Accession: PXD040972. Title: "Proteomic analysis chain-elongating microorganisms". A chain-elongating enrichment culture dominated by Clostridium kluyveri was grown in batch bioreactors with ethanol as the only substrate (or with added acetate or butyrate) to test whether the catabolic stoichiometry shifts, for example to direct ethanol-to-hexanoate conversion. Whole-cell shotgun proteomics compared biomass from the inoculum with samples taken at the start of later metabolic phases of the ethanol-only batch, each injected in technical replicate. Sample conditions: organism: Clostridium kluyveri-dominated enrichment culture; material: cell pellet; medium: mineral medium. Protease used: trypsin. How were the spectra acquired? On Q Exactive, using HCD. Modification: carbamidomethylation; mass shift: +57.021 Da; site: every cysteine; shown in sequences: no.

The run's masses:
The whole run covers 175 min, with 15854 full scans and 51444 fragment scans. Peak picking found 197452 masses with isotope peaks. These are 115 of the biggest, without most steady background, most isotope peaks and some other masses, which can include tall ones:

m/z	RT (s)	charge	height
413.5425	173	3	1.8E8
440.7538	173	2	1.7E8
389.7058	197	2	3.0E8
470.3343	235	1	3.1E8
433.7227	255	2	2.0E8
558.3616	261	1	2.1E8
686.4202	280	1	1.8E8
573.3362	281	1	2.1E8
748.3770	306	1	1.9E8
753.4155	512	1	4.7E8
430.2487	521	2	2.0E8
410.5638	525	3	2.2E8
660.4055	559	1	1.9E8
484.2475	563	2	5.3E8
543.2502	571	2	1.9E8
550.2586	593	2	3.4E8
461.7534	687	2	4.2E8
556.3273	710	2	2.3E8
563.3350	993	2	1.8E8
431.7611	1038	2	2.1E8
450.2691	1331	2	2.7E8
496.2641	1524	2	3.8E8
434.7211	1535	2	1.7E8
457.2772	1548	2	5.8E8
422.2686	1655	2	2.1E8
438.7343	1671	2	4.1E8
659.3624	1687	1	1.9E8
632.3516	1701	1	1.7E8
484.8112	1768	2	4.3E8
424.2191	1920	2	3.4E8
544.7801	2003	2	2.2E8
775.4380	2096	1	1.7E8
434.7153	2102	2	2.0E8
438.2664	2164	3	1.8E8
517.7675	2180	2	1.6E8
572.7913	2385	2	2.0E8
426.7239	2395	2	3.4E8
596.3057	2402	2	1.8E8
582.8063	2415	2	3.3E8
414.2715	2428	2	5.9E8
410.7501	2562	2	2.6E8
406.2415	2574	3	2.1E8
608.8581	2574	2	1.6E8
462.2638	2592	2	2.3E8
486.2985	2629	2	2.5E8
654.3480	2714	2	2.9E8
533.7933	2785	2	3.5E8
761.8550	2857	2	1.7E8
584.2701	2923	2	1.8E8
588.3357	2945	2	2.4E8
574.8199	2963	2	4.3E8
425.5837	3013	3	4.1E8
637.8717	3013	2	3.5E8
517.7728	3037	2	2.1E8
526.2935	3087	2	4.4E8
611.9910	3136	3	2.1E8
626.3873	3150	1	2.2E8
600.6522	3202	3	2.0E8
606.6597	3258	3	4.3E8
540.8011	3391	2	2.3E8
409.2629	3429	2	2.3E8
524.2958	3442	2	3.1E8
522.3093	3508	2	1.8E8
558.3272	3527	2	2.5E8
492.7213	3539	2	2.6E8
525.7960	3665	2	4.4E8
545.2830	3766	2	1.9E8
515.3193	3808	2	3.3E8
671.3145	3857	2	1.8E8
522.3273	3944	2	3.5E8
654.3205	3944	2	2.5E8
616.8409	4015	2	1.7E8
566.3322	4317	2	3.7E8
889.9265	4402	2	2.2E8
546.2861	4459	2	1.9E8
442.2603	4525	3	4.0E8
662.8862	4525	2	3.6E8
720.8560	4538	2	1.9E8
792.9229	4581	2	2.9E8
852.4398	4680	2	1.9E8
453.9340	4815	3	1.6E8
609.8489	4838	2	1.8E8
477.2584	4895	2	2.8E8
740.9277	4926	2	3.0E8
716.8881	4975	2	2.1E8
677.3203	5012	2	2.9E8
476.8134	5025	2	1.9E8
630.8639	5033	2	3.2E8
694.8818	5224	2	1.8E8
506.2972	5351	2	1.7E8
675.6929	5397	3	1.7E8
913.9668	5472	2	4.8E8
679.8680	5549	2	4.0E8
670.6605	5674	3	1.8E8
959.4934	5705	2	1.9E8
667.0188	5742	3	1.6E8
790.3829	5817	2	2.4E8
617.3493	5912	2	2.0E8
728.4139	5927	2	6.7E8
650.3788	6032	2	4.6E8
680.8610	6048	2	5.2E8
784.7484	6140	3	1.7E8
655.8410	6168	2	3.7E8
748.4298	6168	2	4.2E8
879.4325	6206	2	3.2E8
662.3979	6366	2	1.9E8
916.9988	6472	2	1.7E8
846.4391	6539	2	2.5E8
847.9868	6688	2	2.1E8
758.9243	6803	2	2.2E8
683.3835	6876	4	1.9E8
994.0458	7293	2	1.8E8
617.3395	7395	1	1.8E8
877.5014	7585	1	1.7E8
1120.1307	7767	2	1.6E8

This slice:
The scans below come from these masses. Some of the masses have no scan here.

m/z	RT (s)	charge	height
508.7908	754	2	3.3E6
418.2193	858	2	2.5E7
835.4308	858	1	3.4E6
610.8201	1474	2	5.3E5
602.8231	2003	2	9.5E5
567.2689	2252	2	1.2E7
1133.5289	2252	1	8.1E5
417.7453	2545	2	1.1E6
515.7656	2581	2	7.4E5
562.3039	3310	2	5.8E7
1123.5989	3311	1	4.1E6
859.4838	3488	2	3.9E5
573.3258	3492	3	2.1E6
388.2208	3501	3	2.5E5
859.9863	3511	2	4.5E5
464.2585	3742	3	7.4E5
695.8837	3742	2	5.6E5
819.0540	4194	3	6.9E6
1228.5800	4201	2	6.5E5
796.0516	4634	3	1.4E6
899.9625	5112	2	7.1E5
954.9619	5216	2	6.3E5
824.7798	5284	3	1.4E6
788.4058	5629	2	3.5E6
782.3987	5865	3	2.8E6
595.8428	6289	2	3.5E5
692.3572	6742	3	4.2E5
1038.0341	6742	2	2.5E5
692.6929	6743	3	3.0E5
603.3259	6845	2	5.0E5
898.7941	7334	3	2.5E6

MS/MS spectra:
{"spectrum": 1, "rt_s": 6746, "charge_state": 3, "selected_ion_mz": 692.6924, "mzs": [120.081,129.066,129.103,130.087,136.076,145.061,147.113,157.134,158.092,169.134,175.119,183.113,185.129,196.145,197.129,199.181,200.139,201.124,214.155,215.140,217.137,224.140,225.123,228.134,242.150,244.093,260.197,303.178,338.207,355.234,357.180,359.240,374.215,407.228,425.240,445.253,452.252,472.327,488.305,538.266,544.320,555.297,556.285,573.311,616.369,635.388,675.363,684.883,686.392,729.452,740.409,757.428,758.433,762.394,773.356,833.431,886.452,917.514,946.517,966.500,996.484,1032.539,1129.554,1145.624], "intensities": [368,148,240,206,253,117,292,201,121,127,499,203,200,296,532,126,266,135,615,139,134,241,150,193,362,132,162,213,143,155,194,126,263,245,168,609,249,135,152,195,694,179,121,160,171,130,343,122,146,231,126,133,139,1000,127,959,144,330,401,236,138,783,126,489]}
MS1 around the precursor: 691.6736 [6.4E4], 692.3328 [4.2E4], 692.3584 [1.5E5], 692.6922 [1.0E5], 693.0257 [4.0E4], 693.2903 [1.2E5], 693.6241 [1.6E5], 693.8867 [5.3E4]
Marked peaks: 175.119 -> y1 +R, 303.178 -> y3 +GA, 374.215 -> y4 +A, 445.253 -> y5 +A, 544.320 -> y6 +V, 675.363 -> y7 +M, 762.394 -> y8 +S, 833.431 -> y9 +A, 946.517 -> y10 +L, 228.134 -> b2 +QV, 573.311 -> b5 +LTM, 686.392 -> b6 +L, 757.428 -> b7 +A, 1129.554 -> b11, 158.092 -> y1-NH3, 425.240 -> b4-NH3, 555.297 -> b5-H2O, 556.285 -> b5-NH3, 740.409 -> b7-NH3, 200.139 -> a2, 129.066 -> int(GA), 157.134 -> int(LA-CO), 185.129 -> int(LA), 197.129 -> int(LT-H2O), 215.140 -> int(LT), 242.150 -> int(GAL), 244.093 -> int(N(+0.98)GA), 357.180 -> int(N(+0.98)GAL), 758.433 -> b7 13C
Peptide candidates: {"QVLTMLAEN(+0.98)GALASMVAAGAR at M+1": "fairly confident"}

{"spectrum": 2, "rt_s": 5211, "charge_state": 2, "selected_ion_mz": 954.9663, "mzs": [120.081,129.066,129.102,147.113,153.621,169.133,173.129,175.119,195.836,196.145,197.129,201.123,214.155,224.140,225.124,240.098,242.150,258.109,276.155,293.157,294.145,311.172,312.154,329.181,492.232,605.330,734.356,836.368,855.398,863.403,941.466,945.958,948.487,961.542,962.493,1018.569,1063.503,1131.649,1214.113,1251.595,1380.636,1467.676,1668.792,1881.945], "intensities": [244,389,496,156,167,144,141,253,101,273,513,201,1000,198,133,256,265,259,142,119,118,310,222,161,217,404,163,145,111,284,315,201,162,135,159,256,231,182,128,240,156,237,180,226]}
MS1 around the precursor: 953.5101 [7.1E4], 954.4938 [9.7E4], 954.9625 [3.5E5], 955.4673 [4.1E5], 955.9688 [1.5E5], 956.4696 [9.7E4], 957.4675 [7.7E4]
Marked peaks: 147.113 -> y1 +K, 276.155 -> y2 +E, 492.232 -> y4 +SE, 734.356 -> y6 +EL, 863.403 -> y7 +E, 1251.595 -> y11, 1380.636 -> y12 +E, 1467.676 -> y13 +S, 242.150 -> b2 +QI, 329.181 -> b3 +S, 129.102 -> y1-H2O, 224.140 -> b2-H2O, 225.124 -> b2-NH3, 311.172 -> b3-H2O, 312.154 -> b3-NH3, 214.155 -> a2, 945.958 -> precursor-H2O++, 173.129 -> int(IS-CO), 201.123 -> int(IS)
Peptide candidates: {"QISLSESTTVEELSEEK": "confident"}

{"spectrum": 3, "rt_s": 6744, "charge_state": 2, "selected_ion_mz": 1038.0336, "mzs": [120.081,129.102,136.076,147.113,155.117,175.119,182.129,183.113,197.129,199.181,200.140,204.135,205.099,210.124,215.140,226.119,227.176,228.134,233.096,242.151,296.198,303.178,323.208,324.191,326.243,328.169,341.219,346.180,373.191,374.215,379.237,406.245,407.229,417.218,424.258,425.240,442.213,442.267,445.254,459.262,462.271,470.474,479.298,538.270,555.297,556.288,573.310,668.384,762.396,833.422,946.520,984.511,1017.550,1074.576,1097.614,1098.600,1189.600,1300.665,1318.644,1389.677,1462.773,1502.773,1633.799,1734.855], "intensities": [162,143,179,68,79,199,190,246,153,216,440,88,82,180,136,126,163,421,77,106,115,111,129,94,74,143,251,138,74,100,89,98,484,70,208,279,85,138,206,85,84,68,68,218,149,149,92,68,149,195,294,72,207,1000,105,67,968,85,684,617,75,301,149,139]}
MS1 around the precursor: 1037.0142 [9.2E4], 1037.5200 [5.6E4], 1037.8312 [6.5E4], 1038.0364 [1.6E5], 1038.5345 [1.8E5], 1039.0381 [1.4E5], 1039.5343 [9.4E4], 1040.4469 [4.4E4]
Marked peaks: 175.119 -> y1 +R, 303.178 -> y3 +GA, 374.215 -> y4 +A, 445.254 -> y5 +A, 762.396 -> y8 +SMV, 833.422 -> y9 +A, 946.520 -> y10 +L, 1017.550 -> y11 +A, 1074.576 -> y12 +G, 1189.600 -> y13 +N(+0.98), 1318.644 -> y14 +E, 1389.677 -> y15 +A, 1502.773 -> y16 +L, 1633.799 -> y17 +M, 1734.855 -> y18 +T, 228.134 -> b2 +QV, 341.219 -> b3 +L, 442.267 -> b4 +T, 573.310 -> b5 +M, 210.124 -> b2-H2O, 323.208 -> b3-H2O, 324.191 -> b3-NH3, 424.258 -> b4-H2O, 425.240 -> b4-NH3, 555.297 -> b5-H2O, 556.288 -> b5-NH3, 668.384 -> b6-H2O, 200.140 -> a2, 197.129 -> int(LT-H2O), 205.099 -> int(TM-CO), 215.140 -> int(LT), 233.096 -> int(TM), 242.151 -> int(GAL), 328.169 -> int(LTM-H2O), 346.180 -> int(LTM), 373.191 -> int(MVAA), 417.218 -> int(TMLA), 459.262 -> int(LTML)
Peptide candidates: {"QVLTMLAEN(+0.98)GALASMVAAGAR": "confident"}

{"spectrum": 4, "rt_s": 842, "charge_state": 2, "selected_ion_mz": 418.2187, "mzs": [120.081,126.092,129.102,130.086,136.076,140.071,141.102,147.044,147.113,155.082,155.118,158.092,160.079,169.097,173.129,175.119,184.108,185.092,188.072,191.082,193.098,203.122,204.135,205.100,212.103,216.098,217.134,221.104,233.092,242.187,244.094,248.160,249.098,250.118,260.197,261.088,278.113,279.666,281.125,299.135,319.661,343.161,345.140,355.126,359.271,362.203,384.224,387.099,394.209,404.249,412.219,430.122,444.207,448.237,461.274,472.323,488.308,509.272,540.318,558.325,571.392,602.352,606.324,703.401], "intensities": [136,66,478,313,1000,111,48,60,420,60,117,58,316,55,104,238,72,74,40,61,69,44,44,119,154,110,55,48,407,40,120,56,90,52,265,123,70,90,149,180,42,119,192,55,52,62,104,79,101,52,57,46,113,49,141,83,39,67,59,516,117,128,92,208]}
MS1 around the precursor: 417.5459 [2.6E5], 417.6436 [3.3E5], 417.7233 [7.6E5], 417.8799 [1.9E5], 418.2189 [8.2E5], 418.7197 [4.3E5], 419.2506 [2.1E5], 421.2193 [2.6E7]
Marked peaks: 147.113 -> y1 +K, 260.197 -> y2 +I, 404.249 -> y4 +GS, 461.274 -> y5 +G, 558.325 -> y6 +P, 279.666 -> y6++, 278.113 -> b2 +YN, 129.102 -> y1-H2O, 130.086 -> y1-NH3, 242.187 -> y2-H2O, 540.318 -> y6-H2O, 261.088 -> b2-NH3, 250.118 -> a2, 212.103 -> int(PGG), 299.135 -> int(PGGS), 412.219 -> int(PGGSI), 136.076 -> Y immonium
Peptide candidates: {"YNPGGSIK": "confident"}

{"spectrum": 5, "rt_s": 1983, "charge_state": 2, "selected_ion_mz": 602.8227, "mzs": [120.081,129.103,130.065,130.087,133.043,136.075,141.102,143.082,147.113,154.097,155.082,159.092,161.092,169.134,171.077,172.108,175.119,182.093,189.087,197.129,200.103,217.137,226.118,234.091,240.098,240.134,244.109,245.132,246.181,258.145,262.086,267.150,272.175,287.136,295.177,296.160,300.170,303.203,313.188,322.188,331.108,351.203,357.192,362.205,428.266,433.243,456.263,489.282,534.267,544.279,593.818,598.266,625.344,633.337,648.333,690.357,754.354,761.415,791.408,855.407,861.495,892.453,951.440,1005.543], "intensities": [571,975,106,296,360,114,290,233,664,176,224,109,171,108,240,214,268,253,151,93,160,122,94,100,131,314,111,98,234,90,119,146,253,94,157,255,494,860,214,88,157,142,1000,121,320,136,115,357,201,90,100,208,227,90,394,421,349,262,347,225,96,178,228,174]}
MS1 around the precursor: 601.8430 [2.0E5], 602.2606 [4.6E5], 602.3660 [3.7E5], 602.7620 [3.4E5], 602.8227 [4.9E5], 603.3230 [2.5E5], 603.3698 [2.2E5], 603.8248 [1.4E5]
Marked peaks: 147.113 -> y1 +K, 362.205 -> y3 +SQ, 433.243 -> y4 +A, 648.333 -> y6 +SQ, 761.415 -> y7 +L, 892.453 -> y8 +M, 1005.543 -> y9 +L, 200.103 -> b2 +QA, 313.188 -> b3 +L, 129.103 -> y1-H2O, 130.087 -> y1-NH3, 258.145 -> y2-NH3, 544.279 -> y5-NH3, 182.093 -> b2-H2O, 295.177 -> b3-H2O, 296.160 -> b3-NH3, 172.108 -> a2, 593.818 -> precursor-H2O++, 287.136 -> int(SQA)
Peptide candidates: {"QALMLSQASQK": "confident"}

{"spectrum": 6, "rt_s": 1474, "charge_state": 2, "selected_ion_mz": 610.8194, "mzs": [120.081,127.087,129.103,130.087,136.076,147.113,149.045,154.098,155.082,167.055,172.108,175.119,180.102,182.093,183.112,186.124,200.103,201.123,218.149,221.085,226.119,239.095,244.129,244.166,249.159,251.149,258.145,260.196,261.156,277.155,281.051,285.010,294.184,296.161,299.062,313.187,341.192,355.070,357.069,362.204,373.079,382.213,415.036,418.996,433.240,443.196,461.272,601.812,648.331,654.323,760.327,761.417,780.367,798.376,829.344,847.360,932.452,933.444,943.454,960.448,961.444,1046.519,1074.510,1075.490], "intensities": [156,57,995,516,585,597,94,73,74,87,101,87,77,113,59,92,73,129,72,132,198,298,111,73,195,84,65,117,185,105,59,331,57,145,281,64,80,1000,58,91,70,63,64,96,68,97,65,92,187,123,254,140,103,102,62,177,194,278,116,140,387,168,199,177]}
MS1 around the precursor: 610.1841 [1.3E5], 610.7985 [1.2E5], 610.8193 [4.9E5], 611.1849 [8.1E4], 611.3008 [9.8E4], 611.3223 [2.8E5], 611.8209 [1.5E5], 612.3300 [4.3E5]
Compared with scan 5, the neutral mass is about 15.99 Da heavier. Recurring here: scan 5's b2, b3, y1, y3, y4, y6 and y7.
Marked peaks: 147.113 -> y1 +K, 362.204 -> y3 +SQ, 433.240 -> y4 +A, 648.331 -> y6 +SQ, 761.417 -> y7 +L, 200.103 -> b2 +QA, 313.187 -> b3 +L, 129.103 -> y1-H2O, 130.087 -> y1-NH3, 258.145 -> y2-NH3, 182.093 -> b2-H2O, 296.161 -> b3-NH3, 443.196 -> b4-NH3, 172.108 -> a2, 601.812 -> precursor-H2O++
Peptide candidates: {"QALM(+15.99)LSQASQK": "confident"}

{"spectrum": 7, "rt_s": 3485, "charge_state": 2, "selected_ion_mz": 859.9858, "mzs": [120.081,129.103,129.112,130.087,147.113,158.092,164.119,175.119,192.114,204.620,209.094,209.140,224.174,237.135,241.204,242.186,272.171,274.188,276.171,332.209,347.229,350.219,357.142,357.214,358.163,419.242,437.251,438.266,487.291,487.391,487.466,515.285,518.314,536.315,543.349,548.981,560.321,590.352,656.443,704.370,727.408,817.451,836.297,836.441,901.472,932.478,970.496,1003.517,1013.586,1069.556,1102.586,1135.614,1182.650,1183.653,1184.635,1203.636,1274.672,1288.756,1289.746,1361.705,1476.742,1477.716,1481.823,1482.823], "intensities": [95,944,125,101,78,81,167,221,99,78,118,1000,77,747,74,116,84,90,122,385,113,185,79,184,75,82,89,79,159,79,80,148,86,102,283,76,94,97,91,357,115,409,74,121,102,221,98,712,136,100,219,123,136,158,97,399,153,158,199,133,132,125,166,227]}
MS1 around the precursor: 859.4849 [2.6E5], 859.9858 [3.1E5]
Marked peaks: 147.113 -> y1 +K, 347.229 -> y3 +LS, 590.352 -> y6 +SGV, 727.408 -> y7 +H, 970.496 -> y9 +EN, 1069.556 -> y10 +V, 1182.650 -> y11 +L, 1481.823 -> y14 +LSV, 237.135 -> b2 +HV, 350.219 -> b3 +L, 437.251 -> b4 +S, 536.315 -> b5 +V, 129.103 -> y1-H2O, 130.087 -> y1-NH3, 332.209 -> b3-H2O, 419.242 -> b4-H2O, 518.314 -> b5-H2O, 209.140 -> a2, 357.214 -> int(SGVL), 1183.653 -> y11 13C, 1482.823 -> y14 13C
Peptide candidates: {"HVLSVLVENHSGVLSK at M+1": "confident"}

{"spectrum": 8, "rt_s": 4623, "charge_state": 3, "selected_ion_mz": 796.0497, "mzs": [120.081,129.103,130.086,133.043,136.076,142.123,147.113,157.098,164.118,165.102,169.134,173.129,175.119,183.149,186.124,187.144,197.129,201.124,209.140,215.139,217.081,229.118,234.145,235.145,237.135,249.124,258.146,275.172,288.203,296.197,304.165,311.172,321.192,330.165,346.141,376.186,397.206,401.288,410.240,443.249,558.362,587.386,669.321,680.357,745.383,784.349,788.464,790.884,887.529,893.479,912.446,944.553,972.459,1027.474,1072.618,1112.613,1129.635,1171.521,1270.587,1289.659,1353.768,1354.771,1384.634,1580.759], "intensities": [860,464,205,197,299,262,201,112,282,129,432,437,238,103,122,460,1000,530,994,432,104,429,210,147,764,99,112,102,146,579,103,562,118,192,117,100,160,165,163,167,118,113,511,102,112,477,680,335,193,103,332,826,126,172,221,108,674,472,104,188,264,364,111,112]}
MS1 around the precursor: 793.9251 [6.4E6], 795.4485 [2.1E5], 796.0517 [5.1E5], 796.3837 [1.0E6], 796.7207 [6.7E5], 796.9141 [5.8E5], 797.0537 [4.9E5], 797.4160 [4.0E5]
Marked peaks: 147.113 -> y1 +K, 234.145 -> y2 +S, 397.206 -> y3 +Y, 669.321 -> y7, 784.349 -> y8 +N(+0.98), 215.139 -> b2 +IT, 443.249 -> b4 +VE, 129.103 -> y1-H2O, 130.086 -> y1-NH3, 197.129 -> b2-H2O, 296.197 -> b3-H2O, 187.144 -> a2, 311.172 -> int(PVN), 330.165 -> int(TVE), 376.186 -> int(VEF), 410.240 -> int(PVNV), 120.081 -> F immonium, 136.076 -> Y immonium
Peptide candidates: {"ITVEFSEPVNVGSNEN(+0.98)GSGAYSK": "leaning", "ITVEFSEPVNVGSNENGSGAYSK at M+1": "doubtful"}
A deamidated peptide is hard to tell from a heavier isotope of the unmodified one.

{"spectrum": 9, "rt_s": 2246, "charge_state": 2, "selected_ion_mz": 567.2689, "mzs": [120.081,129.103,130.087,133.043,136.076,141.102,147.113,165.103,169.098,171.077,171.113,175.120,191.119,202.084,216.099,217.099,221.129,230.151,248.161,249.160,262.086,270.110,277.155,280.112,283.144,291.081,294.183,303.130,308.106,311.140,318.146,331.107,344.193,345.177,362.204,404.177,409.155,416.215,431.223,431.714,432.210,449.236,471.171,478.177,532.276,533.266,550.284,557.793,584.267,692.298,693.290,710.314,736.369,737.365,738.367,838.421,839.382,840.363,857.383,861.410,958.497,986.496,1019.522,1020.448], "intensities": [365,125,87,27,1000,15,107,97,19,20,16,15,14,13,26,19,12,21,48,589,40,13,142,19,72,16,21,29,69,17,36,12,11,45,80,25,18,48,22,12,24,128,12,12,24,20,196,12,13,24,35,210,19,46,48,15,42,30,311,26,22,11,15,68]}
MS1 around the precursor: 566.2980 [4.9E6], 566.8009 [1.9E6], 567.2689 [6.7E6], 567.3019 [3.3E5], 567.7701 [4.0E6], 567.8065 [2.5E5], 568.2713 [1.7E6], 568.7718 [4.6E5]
Marked peaks: 147.113 -> y1 +K, 248.161 -> y2 +T, 362.204 -> y3 +N, 449.236 -> y4 +S, 550.284 -> y5 +T, 710.314 -> y6 +C, 857.383 -> y7 +F, 1020.448 -> y8 +Y, 277.155 -> b2 +LY, 129.103 -> y1-H2O, 130.087 -> y1-NH3, 230.151 -> y2-H2O, 344.193 -> y3-H2O, 345.177 -> y3-NH3, 431.223 -> y4-H2O, 432.210 -> y4-NH3, 532.276 -> y5-H2O, 692.298 -> y6-H2O, 693.290 -> y6-NH3, 840.363 -> y7-NH3, 249.160 -> a2, 202.084 -> int(SN), 216.099 -> int(NT), 262.086 -> int(CT), 280.112 -> int(FC-CO), 283.144 -> int(YF-CO), 303.130 -> int(TSN), 308.106 -> int(FC), 311.140 -> int(YF), 404.177 -> int(TSNT), 409.155 -> int(FCT), 471.171 -> int(YFC), 120.081 -> F immonium, 133.043 -> C(cam) immonium, 136.076 -> Y immonium
Peptide candidates: {"LYFCTSNTK": "confident"}

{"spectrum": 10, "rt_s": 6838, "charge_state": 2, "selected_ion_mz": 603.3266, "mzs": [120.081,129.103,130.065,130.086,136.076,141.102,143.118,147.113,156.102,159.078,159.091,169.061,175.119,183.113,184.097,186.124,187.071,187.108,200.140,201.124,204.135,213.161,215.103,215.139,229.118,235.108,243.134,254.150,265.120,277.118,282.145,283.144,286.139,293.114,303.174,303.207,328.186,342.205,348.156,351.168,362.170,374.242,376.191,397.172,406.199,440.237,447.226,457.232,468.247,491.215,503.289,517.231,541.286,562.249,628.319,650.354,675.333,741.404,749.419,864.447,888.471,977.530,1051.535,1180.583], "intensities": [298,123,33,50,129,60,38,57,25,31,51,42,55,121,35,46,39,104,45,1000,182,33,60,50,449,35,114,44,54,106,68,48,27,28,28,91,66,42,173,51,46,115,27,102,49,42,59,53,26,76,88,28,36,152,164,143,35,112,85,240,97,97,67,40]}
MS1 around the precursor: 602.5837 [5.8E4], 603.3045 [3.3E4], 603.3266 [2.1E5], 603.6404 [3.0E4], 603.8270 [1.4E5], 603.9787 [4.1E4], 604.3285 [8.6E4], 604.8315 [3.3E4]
Marked peaks: 147.113 -> y1 +K, 204.135 -> y2 +G, 303.207 -> y3 +V, 374.242 -> y4 +A, 503.289 -> y5 +E, 650.354 -> y6 +F, 749.419 -> y7 +V, 864.447 -> y8 +D, 977.530 -> y9 +I, 229.118 -> b2 +DL, 342.205 -> b3 +I, 457.232 -> b4 +D, 129.103 -> y1-H2O, 130.086 -> y1-NH3, 186.124 -> y2-H2O, 187.108 -> y2-NH3, 201.124 -> a2, 215.103 -> int(DV), 277.118 -> int(FE), 328.186 -> int(IDV), 348.156 -> int(FEA), 362.170 -> int(DVF), 376.191 -> int(VFE), 447.226 -> int(VFEA), 491.215 -> int(DVFE), 120.081 -> F immonium
Peptide candidates: {"DLIDVFEAVGK": "confident"}

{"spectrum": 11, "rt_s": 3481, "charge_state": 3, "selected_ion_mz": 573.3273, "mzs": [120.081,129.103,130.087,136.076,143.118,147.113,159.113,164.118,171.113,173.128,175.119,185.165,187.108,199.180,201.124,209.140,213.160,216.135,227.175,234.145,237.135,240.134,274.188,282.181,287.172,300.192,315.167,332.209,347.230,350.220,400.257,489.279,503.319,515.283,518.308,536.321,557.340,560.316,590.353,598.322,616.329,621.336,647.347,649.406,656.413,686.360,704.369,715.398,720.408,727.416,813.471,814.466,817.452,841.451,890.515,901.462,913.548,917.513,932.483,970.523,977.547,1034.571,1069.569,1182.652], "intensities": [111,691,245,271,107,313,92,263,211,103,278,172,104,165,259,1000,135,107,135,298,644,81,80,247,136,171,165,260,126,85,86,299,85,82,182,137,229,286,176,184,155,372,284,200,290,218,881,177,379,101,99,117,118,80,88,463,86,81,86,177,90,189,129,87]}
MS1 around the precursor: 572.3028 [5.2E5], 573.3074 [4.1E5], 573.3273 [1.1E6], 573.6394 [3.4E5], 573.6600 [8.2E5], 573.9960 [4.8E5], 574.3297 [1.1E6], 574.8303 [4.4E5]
Marked peaks: 147.113 -> y1 +K, 234.145 -> y2 +S, 347.230 -> y3 +L, 503.319 -> y5 +GV, 590.353 -> y6 +S, 727.416 -> y7 +H, 841.451 -> y8 +N, 1069.569 -> y10 +VE, 1182.652 -> y11 +L, 237.135 -> b2 +HV, 350.220 -> b3 +L, 536.321 -> b5 +SV, 649.406 -> b6 +L, 129.103 -> y1-H2O, 130.087 -> y1-NH3, 216.135 -> y2-H2O, 332.209 -> b3-H2O, 518.308 -> b5-H2O, 209.140 -> a2, 282.181 -> int(VLS-H2O), 300.192 -> int(VLS)
Peptide candidates: {"HVLSVLVENHSGVLSK": "confident"}

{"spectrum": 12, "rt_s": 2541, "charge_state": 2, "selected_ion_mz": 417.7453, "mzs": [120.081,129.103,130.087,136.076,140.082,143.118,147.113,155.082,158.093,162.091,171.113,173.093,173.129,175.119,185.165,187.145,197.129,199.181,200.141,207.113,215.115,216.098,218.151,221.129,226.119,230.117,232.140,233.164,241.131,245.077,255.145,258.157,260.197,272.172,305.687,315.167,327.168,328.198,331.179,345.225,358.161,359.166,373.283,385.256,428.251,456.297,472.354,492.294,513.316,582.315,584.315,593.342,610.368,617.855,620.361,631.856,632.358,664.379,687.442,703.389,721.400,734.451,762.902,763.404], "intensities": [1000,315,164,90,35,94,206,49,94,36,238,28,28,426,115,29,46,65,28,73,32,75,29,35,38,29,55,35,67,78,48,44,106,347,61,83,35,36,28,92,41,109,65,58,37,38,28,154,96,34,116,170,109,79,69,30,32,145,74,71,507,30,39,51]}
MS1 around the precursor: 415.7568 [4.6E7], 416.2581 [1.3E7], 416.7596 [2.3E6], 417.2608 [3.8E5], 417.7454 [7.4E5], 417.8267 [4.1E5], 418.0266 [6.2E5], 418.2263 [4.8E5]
Marked peaks: 175.119 -> y1 +R, 232.140 -> y2 +G, 345.225 -> y3 +I, 492.294 -> y4 +F, 593.342 -> y5 +T, 664.379 -> y6 +A, 721.400 -> y7 +G, 171.113 -> b2 +IG, 158.093 -> y1-NH3, 215.115 -> y2-NH3, 328.198 -> y3-NH3, 703.389 -> y7-H2O, 143.118 -> a2, 155.082 -> int(AT-H2O), 173.093 -> int(AT), 120.081 -> F immonium
Peptide candidates: {"IGATFIGR": "confident"}

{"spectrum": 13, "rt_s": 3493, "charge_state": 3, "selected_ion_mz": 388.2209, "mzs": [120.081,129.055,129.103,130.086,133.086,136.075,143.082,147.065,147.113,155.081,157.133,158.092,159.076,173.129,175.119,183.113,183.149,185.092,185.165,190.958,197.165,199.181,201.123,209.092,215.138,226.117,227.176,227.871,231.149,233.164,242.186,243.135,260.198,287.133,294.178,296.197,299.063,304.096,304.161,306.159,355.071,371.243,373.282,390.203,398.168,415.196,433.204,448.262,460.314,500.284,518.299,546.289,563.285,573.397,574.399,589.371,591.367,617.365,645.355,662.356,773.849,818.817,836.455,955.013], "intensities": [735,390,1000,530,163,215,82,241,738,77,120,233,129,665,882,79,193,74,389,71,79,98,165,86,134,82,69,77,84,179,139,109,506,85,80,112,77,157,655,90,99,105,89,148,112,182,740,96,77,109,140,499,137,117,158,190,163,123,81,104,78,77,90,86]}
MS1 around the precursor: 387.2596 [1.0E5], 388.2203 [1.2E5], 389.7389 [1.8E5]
Marked peaks: 175.119 -> y1 +R, 304.161 -> y2 +E, 433.204 -> y3 +E, 546.289 -> y4 +L, 645.355 -> y5 +V, 518.299 -> b4, 617.365 -> b5 +V, 158.092 -> y1-NH3, 287.133 -> y2-NH3, 415.196 -> y3-H2O, 371.243 -> b3-H2O, 500.284 -> b4-H2O, 589.371 -> a5, 390.203 -> int(FLE), 120.081 -> F immonium
Peptide candidates: {"KFLEVLEER": "confident"}

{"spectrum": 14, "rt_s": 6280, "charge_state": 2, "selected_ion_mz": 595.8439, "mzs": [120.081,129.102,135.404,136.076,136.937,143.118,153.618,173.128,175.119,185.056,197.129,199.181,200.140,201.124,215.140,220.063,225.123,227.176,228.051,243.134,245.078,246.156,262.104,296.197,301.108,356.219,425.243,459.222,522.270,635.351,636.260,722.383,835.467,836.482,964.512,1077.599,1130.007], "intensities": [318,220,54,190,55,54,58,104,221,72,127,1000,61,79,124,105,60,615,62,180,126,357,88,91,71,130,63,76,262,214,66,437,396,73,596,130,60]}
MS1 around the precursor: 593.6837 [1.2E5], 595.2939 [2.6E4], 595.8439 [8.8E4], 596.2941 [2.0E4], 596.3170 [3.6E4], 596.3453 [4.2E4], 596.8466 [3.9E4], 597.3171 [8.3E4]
Marked peaks: 175.119 -> y1 +R, 246.156 -> y2 +A, 522.270 -> y4 +FE, 635.351 -> y5 +L, 722.383 -> y6 +S, 835.467 -> y7 +L, 964.512 -> y8 +E, 1077.599 -> y9 +L, 227.176 -> b2 +LL, 356.219 -> b3 +E, 199.181 -> a2, 173.128 -> int(LS-CO), 201.124 -> int(LS), 215.140 -> int(LE-CO), 225.123 -> int(LE-H2O), 243.134 -> int(LE), 120.081 -> F immonium
Peptide candidates: {"LLELSLFEAR": "confident"}

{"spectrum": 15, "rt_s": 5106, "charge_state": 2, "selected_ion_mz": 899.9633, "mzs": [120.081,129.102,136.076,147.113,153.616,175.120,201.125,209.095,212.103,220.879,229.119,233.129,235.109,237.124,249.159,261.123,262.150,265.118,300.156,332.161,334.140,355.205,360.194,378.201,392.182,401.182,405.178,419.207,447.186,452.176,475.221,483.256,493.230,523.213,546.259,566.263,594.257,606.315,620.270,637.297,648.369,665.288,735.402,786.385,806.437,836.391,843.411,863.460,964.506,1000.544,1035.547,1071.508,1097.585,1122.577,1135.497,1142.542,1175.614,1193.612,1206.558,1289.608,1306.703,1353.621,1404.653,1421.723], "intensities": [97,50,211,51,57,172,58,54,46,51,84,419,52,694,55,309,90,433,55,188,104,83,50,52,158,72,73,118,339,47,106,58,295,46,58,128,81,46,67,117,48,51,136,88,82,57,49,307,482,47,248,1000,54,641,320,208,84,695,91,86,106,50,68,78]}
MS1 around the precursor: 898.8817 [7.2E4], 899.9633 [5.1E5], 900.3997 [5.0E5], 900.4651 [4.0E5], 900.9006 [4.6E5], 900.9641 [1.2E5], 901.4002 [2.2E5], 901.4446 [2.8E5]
Marked peaks: 175.120 -> y1 +R, 262.150 -> y2 +S, 648.369 -> y6, 735.402 -> y7 +S, 806.437 -> y8 +A, 863.460 -> y9 +G, 964.506 -> y10 +T, 1035.547 -> y11 +A, 1122.577 -> y12 +S, 1193.612 -> y13 +A, 1306.703 -> y14 +I, 1421.723 -> y15 +D, 265.118 -> b2 +TY, 378.201 -> b3 +L, 493.230 -> b4 +D, 606.315 -> b5 +I, 1175.614 -> y13-H2O, 360.194 -> b3-H2O, 475.221 -> b4-H2O, 237.124 -> a2, 201.125 -> int(IS), 229.119 -> int(LD), 300.156 -> int(DIA), 392.182 -> int(YLD), 136.076 -> Y immonium
Peptide candidates: {"TYLDIASATGASTATISR": "confident"}

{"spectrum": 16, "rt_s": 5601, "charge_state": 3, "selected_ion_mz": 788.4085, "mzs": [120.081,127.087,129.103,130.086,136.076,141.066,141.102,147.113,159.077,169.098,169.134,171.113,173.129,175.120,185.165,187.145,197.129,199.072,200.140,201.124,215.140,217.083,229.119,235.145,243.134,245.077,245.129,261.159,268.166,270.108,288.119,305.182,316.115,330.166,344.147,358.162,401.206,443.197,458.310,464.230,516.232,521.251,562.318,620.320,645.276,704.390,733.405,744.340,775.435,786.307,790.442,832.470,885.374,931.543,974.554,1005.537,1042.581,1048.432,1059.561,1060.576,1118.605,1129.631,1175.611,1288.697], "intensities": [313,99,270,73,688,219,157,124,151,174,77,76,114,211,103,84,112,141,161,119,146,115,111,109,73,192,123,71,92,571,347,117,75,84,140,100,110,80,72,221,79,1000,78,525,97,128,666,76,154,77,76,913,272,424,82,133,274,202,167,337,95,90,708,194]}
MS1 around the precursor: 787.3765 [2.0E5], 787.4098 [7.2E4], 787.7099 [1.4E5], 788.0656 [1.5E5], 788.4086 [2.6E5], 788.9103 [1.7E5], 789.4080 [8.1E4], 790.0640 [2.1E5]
Marked peaks: 147.113 -> y1 +K, 305.182 -> y3 +TG, 562.318 -> y6 +SAV, 704.390 -> y8 +AA, 775.435 -> y9 +A, 1042.581 -> y12 +PAV, 1129.631 -> y13 +S, 786.307 -> b7, 885.374 -> b8 +V, 443.197 -> b8++, 1048.432 -> b9 +Y, 744.340 -> b14++, 129.103 -> y1-H2O, 130.086 -> y1-NH3, 141.066 -> b2-CH4SO, 136.076 -> Y immonium
Peptide candidates: {"M(+15.99)GHVESEVYLASPAVAAASAVTGK at M+2": "fairly confident"}

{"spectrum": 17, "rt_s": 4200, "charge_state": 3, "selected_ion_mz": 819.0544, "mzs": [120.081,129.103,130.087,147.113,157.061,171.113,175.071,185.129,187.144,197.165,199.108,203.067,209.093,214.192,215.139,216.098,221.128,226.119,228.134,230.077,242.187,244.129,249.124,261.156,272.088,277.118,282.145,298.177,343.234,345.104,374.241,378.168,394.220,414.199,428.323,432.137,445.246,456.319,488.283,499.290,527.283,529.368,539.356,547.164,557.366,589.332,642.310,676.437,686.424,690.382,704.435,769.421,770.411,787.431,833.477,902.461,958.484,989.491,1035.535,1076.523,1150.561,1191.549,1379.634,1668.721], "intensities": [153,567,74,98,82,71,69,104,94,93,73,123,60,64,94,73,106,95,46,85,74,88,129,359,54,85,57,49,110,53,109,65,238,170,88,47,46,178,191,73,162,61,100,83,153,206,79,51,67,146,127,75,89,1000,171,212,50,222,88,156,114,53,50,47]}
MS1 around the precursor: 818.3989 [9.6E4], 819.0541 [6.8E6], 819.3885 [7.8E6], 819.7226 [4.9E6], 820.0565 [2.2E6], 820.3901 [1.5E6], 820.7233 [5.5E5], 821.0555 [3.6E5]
Marked peaks: 147.113 -> y1 +K, 261.156 -> y2 +N, 374.241 -> y3 +I, 488.283 -> y4 +N, 589.332 -> y5 +T, 690.382 -> y6 +T, 787.431 -> y7 +P, 394.220 -> y7++, 902.461 -> y8 +D, 989.491 -> y9 +S, 1076.523 -> y10 +S, 1191.549 -> y11 +D, 242.187 -> b2 +KI, 343.234 -> b3 +T, 456.319 -> b4 +L, 557.366 -> b5 +T, 704.435 -> b6 +F, 833.477 -> b7 +E, 1035.535 -> b9 +SD, 1150.561 -> b10 +D, 1379.634 -> b12 +ND, 1668.721 -> b15 +SSD, 129.103 -> y1-H2O, 130.087 -> y1-NH3, 244.129 -> y2-NH3, 769.421 -> y7-H2O, 770.411 -> y7-NH3, 539.356 -> b5-H2O, 686.424 -> b6-H2O, 214.192 -> a2, 428.323 -> a4, 529.368 -> a5, 676.437 -> a6, 157.061 -> int(SS-H2O), 171.113 -> int(PT-CO), 175.071 -> int(SS), 187.144 -> int(IT-CO), 199.108 -> int(PT), 203.067 -> int(SD), 215.139 -> int(IT), 216.098 -> int(TN), 221.128 -> int(TF-CO), 228.134 -> int(NI), 230.077 -> int(DN), 249.124 -> int(TF), 277.118 -> int(FE), 345.104 -> int(DDN), 378.168 -> int(TFE), 414.199 -> int(PTTN), 432.137 -> int(SDDN), 527.283 -> int(PTTNI), 120.081 -> F immonium
Peptide candidates: {"KITLTFESDDNDSSDPTTNINK": "confident"}

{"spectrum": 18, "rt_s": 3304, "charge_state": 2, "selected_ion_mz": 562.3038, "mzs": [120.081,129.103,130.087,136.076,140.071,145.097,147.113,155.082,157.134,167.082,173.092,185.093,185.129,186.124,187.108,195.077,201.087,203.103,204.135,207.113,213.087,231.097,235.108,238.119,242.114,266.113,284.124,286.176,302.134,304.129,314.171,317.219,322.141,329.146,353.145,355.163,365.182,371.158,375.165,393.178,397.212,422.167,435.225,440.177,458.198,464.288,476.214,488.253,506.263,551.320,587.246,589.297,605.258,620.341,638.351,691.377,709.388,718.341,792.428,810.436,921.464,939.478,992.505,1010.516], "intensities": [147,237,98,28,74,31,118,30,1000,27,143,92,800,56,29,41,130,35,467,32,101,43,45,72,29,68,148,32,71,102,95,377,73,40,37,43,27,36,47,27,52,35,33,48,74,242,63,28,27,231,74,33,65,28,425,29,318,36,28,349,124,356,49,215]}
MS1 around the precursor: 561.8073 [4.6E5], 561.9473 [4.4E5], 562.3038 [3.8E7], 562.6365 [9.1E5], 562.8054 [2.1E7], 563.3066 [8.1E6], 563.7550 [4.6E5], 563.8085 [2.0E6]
Marked peaks: 147.113 -> y1 +K, 204.135 -> y2 +G, 317.219 -> y3 +L, 464.288 -> y4 +F, 551.320 -> y5 +S, 638.351 -> y6 +S, 709.388 -> y7 +A, 810.436 -> y8 +T, 939.478 -> y9 +E, 1010.516 -> y10 +A, 185.129 -> b2 +LA, 314.171 -> b3 +E, 129.103 -> y1-H2O, 130.087 -> y1-NH3, 186.124 -> y2-H2O, 187.108 -> y2-NH3, 620.341 -> y6-H2O, 691.377 -> y7-H2O, 792.428 -> y8-H2O, 921.464 -> y9-H2O, 992.505 -> y10-H2O, 397.212 -> b4-H2O, 157.134 -> a2, 286.176 -> a3, 145.097 -> int(TA-CO), 155.082 -> int(TA-H2O), 173.092 -> int(TA), 201.087 -> int(AE), 203.103 -> int(ET-CO), 207.113 -> int(SF-CO), 213.087 -> int(ET-H2O), 231.097 -> int(ET), 235.108 -> int(SF), 284.124 -> int(AET-H2O), 302.134 -> int(AET), 304.129 -> int(SSF-H2O), 322.141 -> int(SSF), 393.178 -> int(ASSF), 435.225 -> int(SSFL), 120.081 -> F immonium
Peptide candidates: {"LAETASSFLGK": "confident"}

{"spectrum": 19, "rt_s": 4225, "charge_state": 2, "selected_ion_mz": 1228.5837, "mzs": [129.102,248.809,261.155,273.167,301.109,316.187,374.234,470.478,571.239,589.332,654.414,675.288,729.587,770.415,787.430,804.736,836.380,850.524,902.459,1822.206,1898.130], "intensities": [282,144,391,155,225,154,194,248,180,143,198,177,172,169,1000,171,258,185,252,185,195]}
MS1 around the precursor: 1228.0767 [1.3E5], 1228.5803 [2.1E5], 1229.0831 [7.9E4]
Marked peaks: 261.155 -> y2 +NK, 374.234 -> y3 +I, 589.332 -> y5 +TN, 787.430 -> y7 +PT, 902.459 -> y8 +D, 129.102 -> y1-H2O, 770.415 -> y7-NH3, 316.187 -> int(TLT)
Peptide candidates: {"KITLTFESDDNDSSDPTTNINK at M+1": "tentative"}

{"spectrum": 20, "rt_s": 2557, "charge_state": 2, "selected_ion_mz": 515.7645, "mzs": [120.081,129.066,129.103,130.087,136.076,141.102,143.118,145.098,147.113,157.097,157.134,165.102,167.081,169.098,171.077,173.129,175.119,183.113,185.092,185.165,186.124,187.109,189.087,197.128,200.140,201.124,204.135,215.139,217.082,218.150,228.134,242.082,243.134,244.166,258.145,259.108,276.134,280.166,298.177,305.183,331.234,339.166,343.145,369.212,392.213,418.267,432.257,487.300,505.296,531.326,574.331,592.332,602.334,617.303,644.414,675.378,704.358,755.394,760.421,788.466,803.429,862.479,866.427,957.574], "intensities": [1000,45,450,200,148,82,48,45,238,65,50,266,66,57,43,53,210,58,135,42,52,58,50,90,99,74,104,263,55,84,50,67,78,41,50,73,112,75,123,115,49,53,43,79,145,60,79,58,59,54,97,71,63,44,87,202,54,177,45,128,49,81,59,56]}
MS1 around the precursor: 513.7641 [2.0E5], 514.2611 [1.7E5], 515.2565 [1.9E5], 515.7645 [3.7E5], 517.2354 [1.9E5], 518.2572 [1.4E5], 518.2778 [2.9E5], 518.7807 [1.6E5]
Marked peaks: 147.113 -> y1 +K, 204.135 -> y2 +G, 305.183 -> y3 +T, 392.213 -> y4 +S, 505.296 -> y5 +I, 592.332 -> y6 +S, 755.394 -> y7 +Y, 276.134 -> b2 +FQ, 129.103 -> y1-H2O, 130.087 -> y1-NH3, 186.124 -> y2-H2O, 187.109 -> y2-NH3, 866.427 -> y8-NH3, 259.108 -> b2-NH3, 120.081 -> F immonium, 136.076 -> Y immonium
Peptide candidates: {"FQYSISTGK": "confident"}

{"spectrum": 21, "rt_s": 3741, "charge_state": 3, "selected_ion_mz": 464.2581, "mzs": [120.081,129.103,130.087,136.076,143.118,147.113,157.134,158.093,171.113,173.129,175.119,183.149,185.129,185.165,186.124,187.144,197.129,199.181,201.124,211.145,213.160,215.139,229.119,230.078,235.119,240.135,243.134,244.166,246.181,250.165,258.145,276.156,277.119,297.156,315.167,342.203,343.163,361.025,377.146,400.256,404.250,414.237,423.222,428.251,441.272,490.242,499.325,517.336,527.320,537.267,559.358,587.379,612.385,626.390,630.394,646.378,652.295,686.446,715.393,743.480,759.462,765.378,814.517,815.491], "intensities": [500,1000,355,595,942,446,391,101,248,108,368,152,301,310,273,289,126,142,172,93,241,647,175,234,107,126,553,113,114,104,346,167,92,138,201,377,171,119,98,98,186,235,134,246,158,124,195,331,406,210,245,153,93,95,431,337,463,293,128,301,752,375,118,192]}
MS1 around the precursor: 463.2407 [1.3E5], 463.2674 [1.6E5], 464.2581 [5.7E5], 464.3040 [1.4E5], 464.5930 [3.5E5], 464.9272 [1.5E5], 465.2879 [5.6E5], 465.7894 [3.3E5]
Marked peaks: 147.113 -> y1 +K, 276.156 -> y2 +E, 423.222 -> y3 +F, 537.267 -> y4 +N, 652.295 -> y5 +D, 765.378 -> y6 +L, 186.124 -> b2 +GK, 315.167 -> b3 +E, 428.251 -> b4 +I, 527.320 -> b5 +V, 626.390 -> b6 +V, 129.103 -> y1-H2O, 130.087 -> y1-NH3, 258.145 -> y2-H2O, 297.156 -> b3-H2O, 400.256 -> a4, 499.325 -> a5, 342.203 -> int(EIV), 343.163 -> int(LDN), 377.146 -> int(DNF), 441.272 -> int(EIVV), 120.081 -> F immonium
Peptide candidates: {"GKEIVVLDNFEK": "confident"}

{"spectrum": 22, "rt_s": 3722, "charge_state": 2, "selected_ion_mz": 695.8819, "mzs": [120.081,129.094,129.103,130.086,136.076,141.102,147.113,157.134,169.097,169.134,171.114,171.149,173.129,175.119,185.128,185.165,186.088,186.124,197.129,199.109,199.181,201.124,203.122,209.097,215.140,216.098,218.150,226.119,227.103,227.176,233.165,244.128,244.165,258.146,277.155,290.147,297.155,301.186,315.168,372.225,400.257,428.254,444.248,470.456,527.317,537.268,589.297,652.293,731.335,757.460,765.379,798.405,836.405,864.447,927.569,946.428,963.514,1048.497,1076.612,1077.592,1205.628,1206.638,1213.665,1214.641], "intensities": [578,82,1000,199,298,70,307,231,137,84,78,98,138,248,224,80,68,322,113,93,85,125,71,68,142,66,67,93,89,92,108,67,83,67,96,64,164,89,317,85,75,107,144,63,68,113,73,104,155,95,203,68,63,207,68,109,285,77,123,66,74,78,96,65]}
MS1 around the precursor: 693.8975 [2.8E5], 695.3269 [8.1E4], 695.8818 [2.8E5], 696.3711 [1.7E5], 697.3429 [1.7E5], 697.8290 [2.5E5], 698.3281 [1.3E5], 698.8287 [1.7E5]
Same neutral mass as scan 21, in a different charge state and at about the same time. Shared peaks include that scan's b2, b3, b4, b5, y1, y4, y5 and y6.
Marked peaks: 147.113 -> y1 +K, 537.268 -> y4 +NFE, 652.293 -> y5 +D, 765.379 -> y6 +L, 864.447 -> y7 +V, 963.514 -> y8 +V, 1076.612 -> y9 +I, 186.124 -> b2 +GK, 315.168 -> b3 +E, 428.254 -> b4 +I, 527.317 -> b5 +V, 129.103 -> y1-H2O, 130.086 -> y1-NH3, 258.146 -> y2-H2O, 169.097 -> b2-NH3, 297.155 -> b3-H2O, 400.257 -> a4, 120.081 -> F immonium
Peptide candidates: {"GKEIVVLDNFEK": "confident"}

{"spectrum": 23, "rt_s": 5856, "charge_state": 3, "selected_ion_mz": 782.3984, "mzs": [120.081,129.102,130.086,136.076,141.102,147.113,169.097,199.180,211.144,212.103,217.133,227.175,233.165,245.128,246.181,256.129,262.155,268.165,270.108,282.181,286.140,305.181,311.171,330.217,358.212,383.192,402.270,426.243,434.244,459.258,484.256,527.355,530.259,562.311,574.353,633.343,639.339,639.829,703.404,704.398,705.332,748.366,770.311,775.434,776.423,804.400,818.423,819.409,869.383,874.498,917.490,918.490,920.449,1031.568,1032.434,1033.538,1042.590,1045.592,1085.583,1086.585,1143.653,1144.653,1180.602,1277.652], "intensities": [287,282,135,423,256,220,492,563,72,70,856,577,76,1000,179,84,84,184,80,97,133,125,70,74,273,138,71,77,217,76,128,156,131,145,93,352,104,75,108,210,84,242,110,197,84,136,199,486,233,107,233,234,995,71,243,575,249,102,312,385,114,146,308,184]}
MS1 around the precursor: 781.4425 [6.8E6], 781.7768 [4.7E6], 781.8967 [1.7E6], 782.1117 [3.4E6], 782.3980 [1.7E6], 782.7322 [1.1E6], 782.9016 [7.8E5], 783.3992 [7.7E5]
Marked peaks: 147.113 -> y1 +K, 305.181 -> y3 +TG, 562.311 -> y6 +SAV, 704.398 -> y8 +AA, 775.434 -> y9 +A, 874.498 -> y10 +V, 1042.590 -> y12 +PA, 770.311 -> b7, 869.383 -> b8 +V, 1032.434 -> b9 +Y, 129.102 -> y1-H2O, 130.086 -> y1-NH3, 136.076 -> Y immonium
Peptide candidates: {"MGHVESEVYLASPAVAAASAVTGK": "fairly confident"}

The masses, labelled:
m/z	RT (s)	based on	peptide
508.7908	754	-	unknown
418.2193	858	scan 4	YNPGGSIK
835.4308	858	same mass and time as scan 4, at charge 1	YNPGGSIK
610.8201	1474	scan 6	QALM(+15.99)LSQASQK
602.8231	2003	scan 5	QALMLSQASQK
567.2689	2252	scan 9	LYFCTSNTK
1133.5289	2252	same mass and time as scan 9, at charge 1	LYFCTSNTK
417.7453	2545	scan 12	IGATFIGR
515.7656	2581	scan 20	FQYSISTGK
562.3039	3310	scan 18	LAETASSFLGK
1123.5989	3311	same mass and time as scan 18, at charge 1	LAETASSFLGK
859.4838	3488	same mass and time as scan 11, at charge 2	HVLSVLVENHSGVLSK
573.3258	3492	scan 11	HVLSVLVENHSGVLSK
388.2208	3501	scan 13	KFLEVLEER
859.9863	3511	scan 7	HVLSVLVENHSGVLSK at M+1
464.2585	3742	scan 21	GKEIVVLDNFEK
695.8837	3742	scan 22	GKEIVVLDNFEK
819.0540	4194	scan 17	KITLTFESDDNDSSDPTTNINK
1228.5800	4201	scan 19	KITLTFESDDNDSSDPTTNINK at M+1 (uncertain)
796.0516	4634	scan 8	ITVEFSEPVNVGSNEN(+0.98)GSGAYSK (uncertain)
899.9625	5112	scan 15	TYLDIASATGASTATISR
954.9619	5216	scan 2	QISLSESTTVEELSEEK
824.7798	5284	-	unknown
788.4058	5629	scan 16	M(+15.99)GHVESEVYLASPAVAAASAVTGK at M+2
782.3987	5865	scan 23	MGHVESEVYLASPAVAAASAVTGK
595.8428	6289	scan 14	LLELSLFEAR
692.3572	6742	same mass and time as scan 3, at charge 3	QVLTMLAEN(+0.98)GALASMVAAGAR
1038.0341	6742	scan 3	QVLTMLAEN(+0.98)GALASMVAAGAR
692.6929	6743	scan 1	QVLTMLAEN(+0.98)GALASMVAAGAR at M+1
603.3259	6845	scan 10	DLIDVFEAVGK
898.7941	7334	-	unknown